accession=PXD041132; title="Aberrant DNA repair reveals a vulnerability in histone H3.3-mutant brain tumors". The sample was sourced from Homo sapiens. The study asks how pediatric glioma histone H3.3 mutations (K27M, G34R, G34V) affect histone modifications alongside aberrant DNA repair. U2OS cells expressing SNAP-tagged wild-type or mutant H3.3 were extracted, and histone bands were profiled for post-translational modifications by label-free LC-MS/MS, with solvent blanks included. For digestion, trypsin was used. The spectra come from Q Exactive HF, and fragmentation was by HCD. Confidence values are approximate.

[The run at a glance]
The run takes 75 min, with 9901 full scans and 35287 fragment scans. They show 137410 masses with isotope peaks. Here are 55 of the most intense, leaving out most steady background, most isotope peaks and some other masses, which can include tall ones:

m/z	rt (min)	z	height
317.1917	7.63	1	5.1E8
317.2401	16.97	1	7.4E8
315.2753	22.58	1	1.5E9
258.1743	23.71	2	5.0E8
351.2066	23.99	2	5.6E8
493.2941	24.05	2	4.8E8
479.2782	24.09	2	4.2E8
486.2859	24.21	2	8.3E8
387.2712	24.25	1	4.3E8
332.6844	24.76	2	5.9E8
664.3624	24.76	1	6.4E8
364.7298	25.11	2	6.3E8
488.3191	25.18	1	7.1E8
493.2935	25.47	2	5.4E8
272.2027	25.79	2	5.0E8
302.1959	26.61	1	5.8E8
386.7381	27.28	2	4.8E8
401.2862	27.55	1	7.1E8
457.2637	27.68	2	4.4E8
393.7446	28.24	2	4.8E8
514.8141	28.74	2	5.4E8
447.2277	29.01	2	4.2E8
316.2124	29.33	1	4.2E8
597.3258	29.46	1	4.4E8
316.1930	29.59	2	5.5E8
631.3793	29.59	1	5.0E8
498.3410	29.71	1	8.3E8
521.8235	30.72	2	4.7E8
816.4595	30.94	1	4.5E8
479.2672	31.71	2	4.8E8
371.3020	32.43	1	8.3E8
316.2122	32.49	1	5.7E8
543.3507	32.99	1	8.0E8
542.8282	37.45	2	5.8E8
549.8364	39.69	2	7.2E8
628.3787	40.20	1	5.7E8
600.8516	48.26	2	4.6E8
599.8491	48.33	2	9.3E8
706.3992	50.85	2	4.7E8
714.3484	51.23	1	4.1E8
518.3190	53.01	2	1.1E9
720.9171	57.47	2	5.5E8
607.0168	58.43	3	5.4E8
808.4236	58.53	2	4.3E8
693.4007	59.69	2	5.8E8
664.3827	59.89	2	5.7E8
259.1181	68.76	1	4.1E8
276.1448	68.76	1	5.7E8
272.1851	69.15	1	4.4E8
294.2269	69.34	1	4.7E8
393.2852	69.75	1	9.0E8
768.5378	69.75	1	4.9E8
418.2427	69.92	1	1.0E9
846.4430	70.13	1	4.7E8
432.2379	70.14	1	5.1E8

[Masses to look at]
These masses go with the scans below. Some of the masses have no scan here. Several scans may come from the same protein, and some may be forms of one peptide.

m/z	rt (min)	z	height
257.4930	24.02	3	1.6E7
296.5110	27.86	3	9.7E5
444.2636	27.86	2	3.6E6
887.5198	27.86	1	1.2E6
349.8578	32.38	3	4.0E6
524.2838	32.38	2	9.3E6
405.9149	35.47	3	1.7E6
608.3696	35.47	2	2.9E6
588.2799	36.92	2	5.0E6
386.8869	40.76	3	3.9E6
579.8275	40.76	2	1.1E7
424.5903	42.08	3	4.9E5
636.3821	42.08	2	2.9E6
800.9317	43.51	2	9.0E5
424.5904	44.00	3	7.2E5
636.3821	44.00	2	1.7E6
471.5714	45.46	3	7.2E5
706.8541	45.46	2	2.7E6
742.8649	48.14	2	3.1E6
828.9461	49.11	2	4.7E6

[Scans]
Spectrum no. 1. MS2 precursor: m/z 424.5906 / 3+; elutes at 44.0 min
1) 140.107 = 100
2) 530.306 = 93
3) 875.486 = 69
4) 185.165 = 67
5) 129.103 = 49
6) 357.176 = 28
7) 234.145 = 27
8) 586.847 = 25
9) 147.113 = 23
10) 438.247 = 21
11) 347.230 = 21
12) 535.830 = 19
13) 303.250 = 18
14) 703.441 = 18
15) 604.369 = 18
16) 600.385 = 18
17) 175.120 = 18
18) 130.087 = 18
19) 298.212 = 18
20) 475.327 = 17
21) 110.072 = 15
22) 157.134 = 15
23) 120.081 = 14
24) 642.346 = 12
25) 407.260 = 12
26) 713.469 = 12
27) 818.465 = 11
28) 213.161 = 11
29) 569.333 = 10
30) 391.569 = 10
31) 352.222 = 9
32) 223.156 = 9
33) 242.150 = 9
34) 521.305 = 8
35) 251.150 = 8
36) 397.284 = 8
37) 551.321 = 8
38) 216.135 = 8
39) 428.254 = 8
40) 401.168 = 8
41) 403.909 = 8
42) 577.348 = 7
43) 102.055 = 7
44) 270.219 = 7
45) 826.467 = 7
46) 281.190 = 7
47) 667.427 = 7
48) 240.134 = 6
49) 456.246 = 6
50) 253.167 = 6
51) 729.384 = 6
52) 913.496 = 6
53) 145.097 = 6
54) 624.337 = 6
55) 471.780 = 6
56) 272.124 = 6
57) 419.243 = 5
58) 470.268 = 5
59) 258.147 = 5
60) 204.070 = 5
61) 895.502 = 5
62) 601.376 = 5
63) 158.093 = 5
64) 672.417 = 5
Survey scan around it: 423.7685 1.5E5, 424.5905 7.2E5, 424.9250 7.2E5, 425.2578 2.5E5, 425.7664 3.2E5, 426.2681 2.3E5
Putative peptide: VLK(prop)GDVEKLSK (prob. 90%)
Marked peaks: 530.306 (y9++), 875.486 (y8), 185.165 (a2), 129.103 (y1-H2O), 357.176 (int K(prop)GD), 234.145 (y2), 586.847 (y10++), 147.113 (y1), 438.247 (y8++), 347.230 (y3), 703.441 (y6), 604.369 (y5), 130.087 (y1-NH3), 298.212 (int LK(prop)), 475.327 (y4), 818.465 (y7), 213.161 (b2), 569.333 (b5), 391.569 (y10+++), 352.222 (y6++), 242.150 (int K(prop)G), 521.305 (y9-H2O++), 397.284 (b3), 551.321 (b5-H2O), 216.135 (y2-H2O), 401.168 (int GDVE), 102.055 (imm E), 270.219 (int LK(prop)-CO), 240.134 (int EK-H2O), 456.246 (int K(prop)GDV), 272.124 (int GDV), 258.147 (int EK)

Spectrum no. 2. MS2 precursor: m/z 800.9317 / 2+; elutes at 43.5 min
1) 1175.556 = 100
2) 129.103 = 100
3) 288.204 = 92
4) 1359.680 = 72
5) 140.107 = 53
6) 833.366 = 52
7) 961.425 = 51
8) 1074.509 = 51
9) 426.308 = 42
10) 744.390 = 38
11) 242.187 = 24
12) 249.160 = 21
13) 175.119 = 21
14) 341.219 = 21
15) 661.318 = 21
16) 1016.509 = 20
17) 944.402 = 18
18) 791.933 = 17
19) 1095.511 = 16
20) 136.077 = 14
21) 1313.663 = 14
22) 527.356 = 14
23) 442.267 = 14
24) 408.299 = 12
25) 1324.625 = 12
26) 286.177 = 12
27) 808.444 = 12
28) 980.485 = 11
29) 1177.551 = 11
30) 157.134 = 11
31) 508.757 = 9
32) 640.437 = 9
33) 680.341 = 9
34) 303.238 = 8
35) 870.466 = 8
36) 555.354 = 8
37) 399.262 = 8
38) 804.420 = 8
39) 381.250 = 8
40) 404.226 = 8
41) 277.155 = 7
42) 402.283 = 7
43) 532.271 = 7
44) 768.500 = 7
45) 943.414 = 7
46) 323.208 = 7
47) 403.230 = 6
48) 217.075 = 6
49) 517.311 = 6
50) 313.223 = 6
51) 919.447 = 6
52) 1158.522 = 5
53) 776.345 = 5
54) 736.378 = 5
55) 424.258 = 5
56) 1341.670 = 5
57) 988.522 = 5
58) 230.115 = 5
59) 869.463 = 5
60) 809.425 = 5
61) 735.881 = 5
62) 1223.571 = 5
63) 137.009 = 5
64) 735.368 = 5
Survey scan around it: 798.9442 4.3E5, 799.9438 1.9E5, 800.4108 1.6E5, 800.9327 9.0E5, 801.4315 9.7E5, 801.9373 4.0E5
Putative peptide: IKK(prop)TIQGDEEDLR (prob. 90%)
Marked peaks: 1175.556 (y10), 288.204 (y2), 1359.680 (y11), 833.366 (y7), 961.425 (y8), 1074.509 (y9), 426.308 (b3), 744.390 (y12++), 242.187 (b2), 175.119 (y1), 661.318 (y5), 944.402 (y8-NH3), 791.933 (precursor-H2O++), 1313.663 (b11), 527.356 (b4), 408.299 (b3-H2O), 286.177 (int K(prop)T), 640.437 (b5), 680.341 (y11++), 399.262 (int K(prop)TI), 381.250 (int K(prop)TI-H2O), 532.271 (y4), 768.500 (b6), 943.414 (y8-H2O), 403.230 (y3), 313.223 (int KK(prop)), 1158.522 (y10-NH3), 776.345 (y6), 736.378 (y12-NH3++ 13C), 1341.670 (y11-H2O), 735.881 (y12-NH3++)

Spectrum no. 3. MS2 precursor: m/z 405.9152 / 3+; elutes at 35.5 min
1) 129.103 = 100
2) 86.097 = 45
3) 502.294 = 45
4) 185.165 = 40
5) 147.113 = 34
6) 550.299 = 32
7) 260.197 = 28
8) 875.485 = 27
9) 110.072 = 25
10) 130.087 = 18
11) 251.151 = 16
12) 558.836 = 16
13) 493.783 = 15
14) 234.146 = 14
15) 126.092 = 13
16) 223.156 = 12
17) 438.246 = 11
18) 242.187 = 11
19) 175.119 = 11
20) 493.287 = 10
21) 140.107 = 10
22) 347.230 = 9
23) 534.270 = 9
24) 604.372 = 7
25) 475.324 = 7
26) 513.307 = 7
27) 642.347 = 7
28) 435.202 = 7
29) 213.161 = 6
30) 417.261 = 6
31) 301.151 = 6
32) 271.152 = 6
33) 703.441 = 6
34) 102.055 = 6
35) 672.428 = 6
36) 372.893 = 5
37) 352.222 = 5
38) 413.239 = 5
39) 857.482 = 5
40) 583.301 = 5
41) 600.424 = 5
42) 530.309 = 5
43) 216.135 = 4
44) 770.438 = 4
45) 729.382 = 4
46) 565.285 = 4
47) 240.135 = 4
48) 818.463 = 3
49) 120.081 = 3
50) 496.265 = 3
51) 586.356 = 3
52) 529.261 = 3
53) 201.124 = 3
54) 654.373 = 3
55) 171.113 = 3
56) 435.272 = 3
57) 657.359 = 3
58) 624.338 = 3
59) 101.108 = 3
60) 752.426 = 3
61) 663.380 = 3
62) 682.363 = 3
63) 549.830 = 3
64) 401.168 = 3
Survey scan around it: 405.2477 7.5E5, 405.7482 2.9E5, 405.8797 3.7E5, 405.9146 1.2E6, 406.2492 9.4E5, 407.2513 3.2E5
Against scan 1, the neutral mass is about 56.03 Da lighter. The peaks in common include that scan's y3, y4, y5, y6, y6++, y7, y8 and y8++. Moved by the same mass, divided by the ion's charge: scan 1's b5 to 513.307, y9++ to 502.294, y10++ to 558.836, y10+++ to 372.893.
Putative peptide: VLKGDVEKLSK (prob. 99%)
Marked peaks: 129.103 (y1-H2O), 86.097 (imm L/I), 502.294 (y9++), 185.165 (a2), 147.113 (y1), 875.485 (y8), 130.087 (y1-NH3), 558.836 (y10++), 493.783 (y9-NH3++), 234.146 (y2), 438.246 (y8++), 242.187 (int LK), 493.287 (y9-H2O++), 347.230 (y3), 604.372 (y5), 475.324 (y4), 513.307 (b5), 213.161 (b2), 301.151 (int KGD), 703.441 (y6), 102.055 (imm E), 372.893 (y10+++), 352.222 (y6++), 857.482 (y8-H2O), 216.135 (y2-H2O), 818.463 (y7), 586.356 (y5-H2O), 201.124 (int LS), 101.108 (imm K), 549.830 (y10-H2O++), 401.168 (int GDVE)

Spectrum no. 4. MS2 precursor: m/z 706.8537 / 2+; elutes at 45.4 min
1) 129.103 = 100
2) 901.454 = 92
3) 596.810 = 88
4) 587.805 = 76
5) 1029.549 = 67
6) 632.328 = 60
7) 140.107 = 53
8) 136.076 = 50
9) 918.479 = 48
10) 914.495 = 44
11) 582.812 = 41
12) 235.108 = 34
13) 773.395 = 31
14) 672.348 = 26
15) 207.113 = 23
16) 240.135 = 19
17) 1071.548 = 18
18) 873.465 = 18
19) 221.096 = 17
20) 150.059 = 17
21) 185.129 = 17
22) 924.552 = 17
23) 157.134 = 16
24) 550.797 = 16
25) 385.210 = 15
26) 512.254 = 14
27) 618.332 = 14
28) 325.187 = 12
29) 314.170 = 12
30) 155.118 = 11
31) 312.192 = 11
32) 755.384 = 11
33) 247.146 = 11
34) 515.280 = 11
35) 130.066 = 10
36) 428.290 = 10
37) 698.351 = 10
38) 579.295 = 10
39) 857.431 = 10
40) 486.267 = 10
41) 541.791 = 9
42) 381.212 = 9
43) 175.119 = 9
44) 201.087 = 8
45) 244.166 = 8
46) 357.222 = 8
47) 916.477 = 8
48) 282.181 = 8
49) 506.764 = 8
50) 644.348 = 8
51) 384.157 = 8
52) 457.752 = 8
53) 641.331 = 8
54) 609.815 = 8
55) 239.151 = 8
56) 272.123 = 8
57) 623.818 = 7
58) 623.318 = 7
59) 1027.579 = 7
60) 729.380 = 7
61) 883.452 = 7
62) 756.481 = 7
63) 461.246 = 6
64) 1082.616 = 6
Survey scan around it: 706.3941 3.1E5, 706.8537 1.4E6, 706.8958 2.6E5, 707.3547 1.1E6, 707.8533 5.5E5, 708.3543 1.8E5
Putative peptide: ISREWTQKYAM (prob. 99%)
Marked peaks: 901.454 (b7), 596.810 (b9++), 587.805 (b9-H2O++), 1029.549 (b8), 632.328 (b10++), 136.076 (imm Y), 235.108 (int YA), 773.395 (b6), 672.348 (b5), 207.113 (int YA-CO), 873.465 (a7), 221.096 (y2), 150.059 (y1), 512.254 (y4), 755.384 (b6-H2O), 515.280 (b8++), 486.267 (b4), 357.222 (b3), 506.764 (b8-NH3++), 644.348 (a5), 384.157 (y3), 623.818 (b10-NH3++), 623.318 (b10-H2O++), 883.452 (b7-H2O)

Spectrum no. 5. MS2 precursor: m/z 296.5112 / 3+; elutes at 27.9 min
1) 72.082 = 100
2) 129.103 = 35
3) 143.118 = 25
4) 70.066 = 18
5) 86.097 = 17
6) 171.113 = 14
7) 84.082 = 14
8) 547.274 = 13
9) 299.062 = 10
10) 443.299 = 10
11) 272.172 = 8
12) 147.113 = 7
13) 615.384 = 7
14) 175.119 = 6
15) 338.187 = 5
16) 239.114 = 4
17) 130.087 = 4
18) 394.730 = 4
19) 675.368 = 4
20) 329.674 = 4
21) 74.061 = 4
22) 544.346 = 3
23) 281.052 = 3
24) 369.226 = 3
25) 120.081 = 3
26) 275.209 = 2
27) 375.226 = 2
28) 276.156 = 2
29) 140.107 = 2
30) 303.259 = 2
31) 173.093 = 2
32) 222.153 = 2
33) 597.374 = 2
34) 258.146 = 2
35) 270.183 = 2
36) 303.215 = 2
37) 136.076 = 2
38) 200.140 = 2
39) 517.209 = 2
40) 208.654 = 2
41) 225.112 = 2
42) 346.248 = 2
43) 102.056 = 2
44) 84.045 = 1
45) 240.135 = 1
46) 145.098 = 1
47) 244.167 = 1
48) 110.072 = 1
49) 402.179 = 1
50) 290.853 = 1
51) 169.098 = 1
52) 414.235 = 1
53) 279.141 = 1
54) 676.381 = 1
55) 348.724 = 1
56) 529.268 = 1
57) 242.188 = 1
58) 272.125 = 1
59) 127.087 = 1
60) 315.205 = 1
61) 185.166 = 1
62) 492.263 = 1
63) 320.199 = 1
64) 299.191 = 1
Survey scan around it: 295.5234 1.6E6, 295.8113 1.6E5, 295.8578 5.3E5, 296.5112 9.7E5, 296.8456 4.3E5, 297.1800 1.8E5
Relative to scan 3, this peptide measures about 328.21 Da lighter. Shared peaks include scan 3's y1. Shifted by that mass, divided by the ion's charge: that scan's y5 to 276.156 (y2 here), y6 to 375.226 (y3 here), y8 to 547.274 (y5 here), y9++ to 338.187 (y6++ here), y10++ to 394.730 (y7++ here).
Putative peptide: VLKGDVEK (prob. 99%)
Marked peaks: 72.082 (imm V), 129.103 (y1-H2O), 86.097 (imm L/I), 84.082 (imm K-NH3), 547.274 (y5), 147.113 (y1), 338.187 (y6++), 130.087 (y1-NH3), 394.730 (y7++), 675.368 (y6), 329.674 (y6-NH3++), 74.061 (y1++), 375.226 (y3), 276.156 (y2), 258.146 (y2-H2O), 102.056 (imm E), 84.045 (imm E-H2O), 414.235 (int LKGD), 529.268 (y5-H2O), 242.188 (int LK), 272.125 (int GDV), 185.166 (a2)
Probably co-isolated: VAVATPAKK [z=3] - 171.113 (b2), 270.183 (b3), 275.209 (y2), 346.248 (y3), 443.299 (y4), 544.346 (y5), 615.384 (y6)

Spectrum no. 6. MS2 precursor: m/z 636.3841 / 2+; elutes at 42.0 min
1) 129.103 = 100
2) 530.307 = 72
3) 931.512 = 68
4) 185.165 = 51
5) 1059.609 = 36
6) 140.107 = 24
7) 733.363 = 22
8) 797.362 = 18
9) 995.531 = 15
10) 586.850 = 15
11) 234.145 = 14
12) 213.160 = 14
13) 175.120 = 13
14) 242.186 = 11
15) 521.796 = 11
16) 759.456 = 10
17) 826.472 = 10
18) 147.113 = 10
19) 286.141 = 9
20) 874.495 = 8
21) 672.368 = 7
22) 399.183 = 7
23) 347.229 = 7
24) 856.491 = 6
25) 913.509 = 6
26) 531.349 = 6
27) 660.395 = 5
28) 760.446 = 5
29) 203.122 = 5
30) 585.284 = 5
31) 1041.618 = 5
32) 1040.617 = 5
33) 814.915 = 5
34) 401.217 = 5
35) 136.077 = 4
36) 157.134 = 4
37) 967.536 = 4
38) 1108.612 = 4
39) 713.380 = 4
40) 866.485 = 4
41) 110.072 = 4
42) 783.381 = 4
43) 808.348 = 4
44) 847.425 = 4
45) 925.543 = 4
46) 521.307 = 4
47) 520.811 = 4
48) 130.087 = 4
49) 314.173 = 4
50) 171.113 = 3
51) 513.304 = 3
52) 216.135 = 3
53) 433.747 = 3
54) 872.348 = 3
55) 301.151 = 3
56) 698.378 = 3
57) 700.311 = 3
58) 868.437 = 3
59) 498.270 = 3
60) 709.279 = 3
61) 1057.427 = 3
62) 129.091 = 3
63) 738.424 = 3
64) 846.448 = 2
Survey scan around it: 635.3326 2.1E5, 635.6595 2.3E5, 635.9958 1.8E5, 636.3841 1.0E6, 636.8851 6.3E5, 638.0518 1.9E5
The same neutral mass as scan 1, at another charge, but 2 min earlier. A modification may sit on another residue here, which would move the fragments between the two sites. Recurring here: that scan's b2, y1, y2, y3, y9++ and y10++.
Putative peptide: VLKGDVEK(prop)LSK (prob. 90%)
Marked peaks: 129.103 (y1-H2O), 530.307 (y9++), 931.512 (y8), 185.165 (a2), 1059.609 (y9), 586.850 (y10++), 234.145 (y2), 213.160 (b2), 242.186 (int LK), 521.796 (y9-NH3++), 759.456 (y6), 147.113 (y1), 874.495 (y7), 347.229 (y3), 913.509 (y8-H2O), 531.349 (y4), 660.395 (y5), 925.543 (b8), 521.307 (y9-H2O++), 130.087 (y1-NH3), 314.173 (int EK(prop)), 513.304 (b5), 216.135 (y2-H2O), 301.151 (int KGD)

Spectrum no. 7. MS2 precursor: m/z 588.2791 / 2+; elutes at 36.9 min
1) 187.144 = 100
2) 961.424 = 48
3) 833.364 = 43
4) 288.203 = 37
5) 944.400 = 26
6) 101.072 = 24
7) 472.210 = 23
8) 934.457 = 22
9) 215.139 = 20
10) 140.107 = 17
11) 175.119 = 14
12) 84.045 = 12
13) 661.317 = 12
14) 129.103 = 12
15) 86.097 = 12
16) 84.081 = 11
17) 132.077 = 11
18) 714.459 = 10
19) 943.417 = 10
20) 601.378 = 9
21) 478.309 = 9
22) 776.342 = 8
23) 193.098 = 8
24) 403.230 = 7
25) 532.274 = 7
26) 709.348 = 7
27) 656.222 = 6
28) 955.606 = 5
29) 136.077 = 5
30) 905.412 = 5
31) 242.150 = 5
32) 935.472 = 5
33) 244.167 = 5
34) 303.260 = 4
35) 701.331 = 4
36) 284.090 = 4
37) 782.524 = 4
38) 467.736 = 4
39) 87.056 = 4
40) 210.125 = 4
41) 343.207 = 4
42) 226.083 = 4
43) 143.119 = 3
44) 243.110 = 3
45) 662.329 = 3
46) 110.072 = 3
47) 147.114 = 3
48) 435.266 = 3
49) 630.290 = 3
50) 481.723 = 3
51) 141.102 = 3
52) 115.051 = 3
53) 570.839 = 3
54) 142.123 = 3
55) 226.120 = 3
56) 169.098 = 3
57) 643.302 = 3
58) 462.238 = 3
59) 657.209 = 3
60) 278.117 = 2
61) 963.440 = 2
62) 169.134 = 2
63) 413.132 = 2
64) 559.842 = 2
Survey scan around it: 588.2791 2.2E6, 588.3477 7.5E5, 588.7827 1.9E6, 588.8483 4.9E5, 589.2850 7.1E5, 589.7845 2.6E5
Compared with scan 2, the neutral mass is about 425.31 Da lighter. The peaks in common include that scan's y1, y2, y3, y4, y5, y6, y7 and y8.
Putative peptide: TIQGDEEDLR (prob. 99%)
Marked peaks: 187.144 (a2), 961.424 (y8), 833.364 (y7), 288.203 (y2), 944.400 (y8-NH3), 101.072 (imm Q), 472.210 (y8-H2O++), 215.139 (b2), 175.119 (y1), 84.045 (imm E-H2O), 661.317 (y5), 86.097 (imm L/I), 943.417 (y8-H2O), 776.342 (y6), 403.230 (y3), 532.274 (y4), 242.150 (int IQ), 643.302 (y5-H2O)

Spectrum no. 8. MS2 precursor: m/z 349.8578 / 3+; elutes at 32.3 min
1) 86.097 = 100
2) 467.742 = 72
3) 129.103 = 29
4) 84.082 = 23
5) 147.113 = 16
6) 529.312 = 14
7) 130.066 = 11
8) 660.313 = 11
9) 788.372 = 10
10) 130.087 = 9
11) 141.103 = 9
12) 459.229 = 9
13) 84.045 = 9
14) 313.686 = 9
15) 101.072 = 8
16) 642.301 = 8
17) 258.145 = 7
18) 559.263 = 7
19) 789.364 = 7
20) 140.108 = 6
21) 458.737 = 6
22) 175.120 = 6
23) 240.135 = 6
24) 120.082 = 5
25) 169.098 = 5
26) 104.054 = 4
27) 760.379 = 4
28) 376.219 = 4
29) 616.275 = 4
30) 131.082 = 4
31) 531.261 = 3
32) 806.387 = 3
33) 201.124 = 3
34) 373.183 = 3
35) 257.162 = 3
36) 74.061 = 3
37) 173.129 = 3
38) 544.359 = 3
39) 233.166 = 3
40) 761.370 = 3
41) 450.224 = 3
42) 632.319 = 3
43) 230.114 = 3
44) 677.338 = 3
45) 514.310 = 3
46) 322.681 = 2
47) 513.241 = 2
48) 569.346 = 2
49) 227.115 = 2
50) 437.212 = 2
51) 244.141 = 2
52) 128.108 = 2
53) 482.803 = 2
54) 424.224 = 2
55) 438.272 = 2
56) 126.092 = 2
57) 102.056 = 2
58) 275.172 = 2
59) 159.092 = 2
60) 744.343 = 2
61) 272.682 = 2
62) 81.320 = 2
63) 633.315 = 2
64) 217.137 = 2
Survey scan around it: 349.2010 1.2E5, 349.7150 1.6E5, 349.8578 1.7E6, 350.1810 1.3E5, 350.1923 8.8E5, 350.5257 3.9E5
Putative peptide: ISREWTQK (prob. 95%)
Marked peaks: 86.097 (imm L/I), 467.742 (y7++), 129.103 (y1-H2O), 84.082 (imm K-NH3), 147.113 (y1), 130.087 (y1-NH3), 459.229 (y7-NH3++), 84.045 (imm E-H2O), 101.072 (imm Q), 258.145 (y2-NH3), 559.263 (int SREW), 458.737 (y7-H2O++), 376.219 (y3), 201.124 (b2), 373.183 (int SRE), 257.162 (y2-H2O), 74.061 (y1++), 173.129 (a2), 230.114 (int TQ), 244.141 (int SR), 424.224 (y6++), 102.056 (imm E), 275.172 (y2), 159.092 (imm W)

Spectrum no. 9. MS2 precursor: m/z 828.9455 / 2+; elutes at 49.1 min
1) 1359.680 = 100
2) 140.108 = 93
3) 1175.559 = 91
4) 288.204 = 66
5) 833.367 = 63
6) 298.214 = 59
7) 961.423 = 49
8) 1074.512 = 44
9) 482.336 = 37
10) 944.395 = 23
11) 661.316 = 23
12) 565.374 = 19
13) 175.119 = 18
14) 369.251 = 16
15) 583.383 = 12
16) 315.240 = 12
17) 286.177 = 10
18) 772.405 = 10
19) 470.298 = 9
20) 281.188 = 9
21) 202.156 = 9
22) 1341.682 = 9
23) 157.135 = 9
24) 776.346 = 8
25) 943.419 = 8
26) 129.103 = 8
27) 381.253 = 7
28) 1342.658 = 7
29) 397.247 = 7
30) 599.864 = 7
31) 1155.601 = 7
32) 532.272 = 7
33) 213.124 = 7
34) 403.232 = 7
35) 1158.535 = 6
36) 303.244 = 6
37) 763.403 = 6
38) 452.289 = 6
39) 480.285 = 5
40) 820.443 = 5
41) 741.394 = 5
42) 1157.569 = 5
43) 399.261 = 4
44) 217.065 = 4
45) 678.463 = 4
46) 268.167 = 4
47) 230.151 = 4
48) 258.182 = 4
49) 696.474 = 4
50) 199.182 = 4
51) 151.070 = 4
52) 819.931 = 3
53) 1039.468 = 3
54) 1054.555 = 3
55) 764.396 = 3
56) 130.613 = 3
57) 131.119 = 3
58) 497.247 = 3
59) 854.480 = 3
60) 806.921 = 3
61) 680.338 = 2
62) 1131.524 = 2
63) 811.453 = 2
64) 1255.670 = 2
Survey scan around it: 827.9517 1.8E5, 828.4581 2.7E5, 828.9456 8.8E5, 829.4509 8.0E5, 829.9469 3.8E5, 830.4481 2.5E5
Relative to scan 2, this peptide measures about 56.03 Da heavier. Recurring here: scan 2's y5, y6, y7, y8, y9, y10, y11 and y11++. Shifted by that mass, divided by the ion's charge: that scan's b2 to 298.214, b3 to 482.336, b4 to 583.383, b5 to 696.474, y12++ to 772.405.
Putative peptide: IK(prop)K(prop)TIQGDEEDLR (prob. 90%)
Marked peaks: 1359.680 (y11), 1175.559 (y10), 288.204 (y2), 833.367 (y7), 298.214 (b2), 961.423 (y8), 1074.512 (y9), 482.336 (b3), 944.395 (y8-NH3), 661.316 (y5), 565.374 (b4-H2O), 175.119 (y1), 369.251 (int K(prop)K(prop)), 583.383 (b4), 286.177 (int K(prop)T), 772.405 (y12++), 470.298 (int K(prop)K(prop)T), 281.188 (b2-NH3), 776.346 (y6), 943.419 (y8-H2O), 381.253 (int K(prop)TI-H2O), 1342.658 (y11-NH3), 532.272 (y4), 403.232 (y3), 1158.535 (y10-NH3), 763.403 (y12-H2O++), 452.289 (int K(prop)K(prop)T-H2O), 399.261 (int K(prop)TI), 678.463 (b5-H2O), 268.167 (int K(prop)T-H2O), 258.182 (int K(prop)T-CO), 696.474 (b5), 680.338 (y11++)

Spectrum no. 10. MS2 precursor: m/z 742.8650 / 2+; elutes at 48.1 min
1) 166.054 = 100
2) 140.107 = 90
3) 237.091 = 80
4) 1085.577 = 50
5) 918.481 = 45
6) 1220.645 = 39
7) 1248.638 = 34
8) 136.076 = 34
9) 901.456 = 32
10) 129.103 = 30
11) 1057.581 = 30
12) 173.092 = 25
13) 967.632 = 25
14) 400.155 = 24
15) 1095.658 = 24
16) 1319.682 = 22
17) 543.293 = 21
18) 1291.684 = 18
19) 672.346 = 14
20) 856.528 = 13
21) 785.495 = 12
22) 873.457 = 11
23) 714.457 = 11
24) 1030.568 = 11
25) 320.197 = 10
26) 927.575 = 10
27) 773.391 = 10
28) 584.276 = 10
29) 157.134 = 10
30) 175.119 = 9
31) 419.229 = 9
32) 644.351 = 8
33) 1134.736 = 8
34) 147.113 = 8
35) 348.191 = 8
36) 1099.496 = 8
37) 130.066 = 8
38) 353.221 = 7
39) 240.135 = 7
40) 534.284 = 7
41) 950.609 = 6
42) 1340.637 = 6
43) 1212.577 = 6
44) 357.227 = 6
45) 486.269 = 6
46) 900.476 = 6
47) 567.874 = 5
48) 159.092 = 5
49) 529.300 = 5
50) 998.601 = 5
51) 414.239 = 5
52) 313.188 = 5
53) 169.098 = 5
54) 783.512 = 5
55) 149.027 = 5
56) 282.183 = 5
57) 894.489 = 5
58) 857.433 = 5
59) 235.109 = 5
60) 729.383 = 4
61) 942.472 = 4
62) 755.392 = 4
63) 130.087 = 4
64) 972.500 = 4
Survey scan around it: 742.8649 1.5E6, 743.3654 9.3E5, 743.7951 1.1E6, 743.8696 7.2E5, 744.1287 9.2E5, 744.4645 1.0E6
Relative to scan 4, this peptide measures about 72.02 Da heavier. The peaks in common include scan 4's b3, b4, b5, b6 and b7. Moved by the same mass: that scan's y4 to 584.276.
Putative peptide: ISREWTQK(prop)YAM(ox) (prob. 90%)
Marked peaks: 166.054 (y1), 237.091 (y2), 1085.577 (b8), 1220.645 (a9), 1248.638 (b9), 136.076 (imm Y), 901.456 (b7), 1057.581 (a8), 173.092 (y2-CH4SO), 400.155 (y3), 1319.682 (b10), 543.293 (b8++), 1291.684 (a10), 672.346 (b5), 873.457 (a7), 320.197 (int K(prop)Y-CO), 773.391 (b6), 584.276 (y4), 419.229 (int K(prop)YA), 644.351 (a5), 348.191 (int K(prop)Y), 534.284 (b8-H2O++), 357.227 (b3), 486.269 (b4), 159.092 (imm W), 414.239 (int TQK(prop)), 313.188 (int QK(prop)), 235.109 (int YA), 755.392 (b6-H2O)

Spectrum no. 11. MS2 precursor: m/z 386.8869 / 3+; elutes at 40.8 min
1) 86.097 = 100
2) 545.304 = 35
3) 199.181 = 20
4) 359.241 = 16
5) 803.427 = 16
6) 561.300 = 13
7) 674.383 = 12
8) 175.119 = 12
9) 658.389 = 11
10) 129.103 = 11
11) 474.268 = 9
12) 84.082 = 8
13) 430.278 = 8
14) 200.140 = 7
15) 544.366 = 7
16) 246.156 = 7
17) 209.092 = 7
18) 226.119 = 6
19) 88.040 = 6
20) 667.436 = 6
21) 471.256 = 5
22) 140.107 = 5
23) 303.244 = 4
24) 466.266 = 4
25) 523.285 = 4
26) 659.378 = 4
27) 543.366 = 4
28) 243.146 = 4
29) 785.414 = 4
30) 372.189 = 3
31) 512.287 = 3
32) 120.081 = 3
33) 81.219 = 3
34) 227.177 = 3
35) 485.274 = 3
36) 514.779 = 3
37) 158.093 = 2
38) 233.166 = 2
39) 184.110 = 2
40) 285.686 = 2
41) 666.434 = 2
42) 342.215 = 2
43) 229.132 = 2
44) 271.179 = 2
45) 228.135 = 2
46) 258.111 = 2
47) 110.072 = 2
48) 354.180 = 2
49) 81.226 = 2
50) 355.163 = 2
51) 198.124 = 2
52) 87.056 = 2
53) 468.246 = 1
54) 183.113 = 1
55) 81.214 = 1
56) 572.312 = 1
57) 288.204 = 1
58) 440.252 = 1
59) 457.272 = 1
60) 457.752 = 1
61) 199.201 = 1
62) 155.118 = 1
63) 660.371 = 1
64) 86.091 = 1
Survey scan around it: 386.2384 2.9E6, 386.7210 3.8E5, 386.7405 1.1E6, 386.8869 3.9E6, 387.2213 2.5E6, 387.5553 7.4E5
Putative peptide: INKELSDLAR (prob. 99%)
Marked peaks: 86.097 (imm L/I), 359.241 (y3), 803.427 (y7), 561.300 (y5), 674.383 (y6), 175.119 (y1), 474.268 (y4), 84.082 (imm K-NH3), 200.140 (a2), 246.156 (y2), 88.040 (imm D), 466.266 (y8++), 523.285 (y9++), 243.146 (int NK), 785.414 (y7-H2O), 372.189 (int NKE), 485.274 (b4), 158.093 (y1-NH3), 342.215 (y3-NH3), 229.132 (y2-NH3), 228.135 (b2), 354.180 (int NKE-H2O), 87.056 (imm N), 468.246 (b4-NH3), 457.752 (y8-NH3++)

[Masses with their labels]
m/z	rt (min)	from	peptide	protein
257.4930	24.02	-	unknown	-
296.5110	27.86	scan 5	VLKGDVEK	ACTR2
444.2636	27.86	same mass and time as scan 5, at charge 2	VLKGDVEK	ACTR2
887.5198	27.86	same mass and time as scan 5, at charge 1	VLKGDVEK	ACTR2
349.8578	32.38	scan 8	ISREWTQK	UBE2D3
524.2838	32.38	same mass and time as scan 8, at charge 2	ISREWTQK	UBE2D3
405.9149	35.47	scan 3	VLKGDVEKLSK	ACTR2
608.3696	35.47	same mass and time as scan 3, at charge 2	VLKGDVEKLSK	ACTR2
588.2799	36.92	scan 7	TIQGDEEDLR	NAPA
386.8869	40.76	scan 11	INKELSDLAR	UBE2D3
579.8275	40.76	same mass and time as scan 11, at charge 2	INKELSDLAR	UBE2D3
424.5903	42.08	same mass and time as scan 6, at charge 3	VLKGDVEK(prop)LSK	ACTR2
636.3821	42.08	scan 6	VLKGDVEK(prop)LSK	ACTR2
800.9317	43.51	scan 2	IKK(prop)TIQGDEEDLR	NAPA
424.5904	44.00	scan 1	VLK(prop)GDVEKLSK	ACTR2
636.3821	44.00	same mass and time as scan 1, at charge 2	VLK(prop)GDVEKLSK	ACTR2
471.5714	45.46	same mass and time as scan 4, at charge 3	ISREWTQKYAM	UBE2D3
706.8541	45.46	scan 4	ISREWTQKYAM	UBE2D3
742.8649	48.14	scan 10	ISREWTQK(prop)YAM(ox)	UBE2D3
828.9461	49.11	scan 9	IK(prop)K(prop)TIQGDEEDLR	NAPA

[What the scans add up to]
- Scans 1, 3, 5 and 6: 2 peptides of Actin-related protein 2 (ACTR2, P61160). These scans cover residues 329-339 of its 394 residues.
- Scans 2, 7 and 9: 2 peptides of Alpha-soluble NSF attachment protein (NAPA, P54920). These scans cover residues 283-295 of its 295 residues.
- Scans 4, 8, 10 and 11: 3 peptides of Ubiquitin-conjugating enzyme E2 D3 (UBE2D3, P61077). These scans cover residues 6-15 and 137-147 of its 147 residues.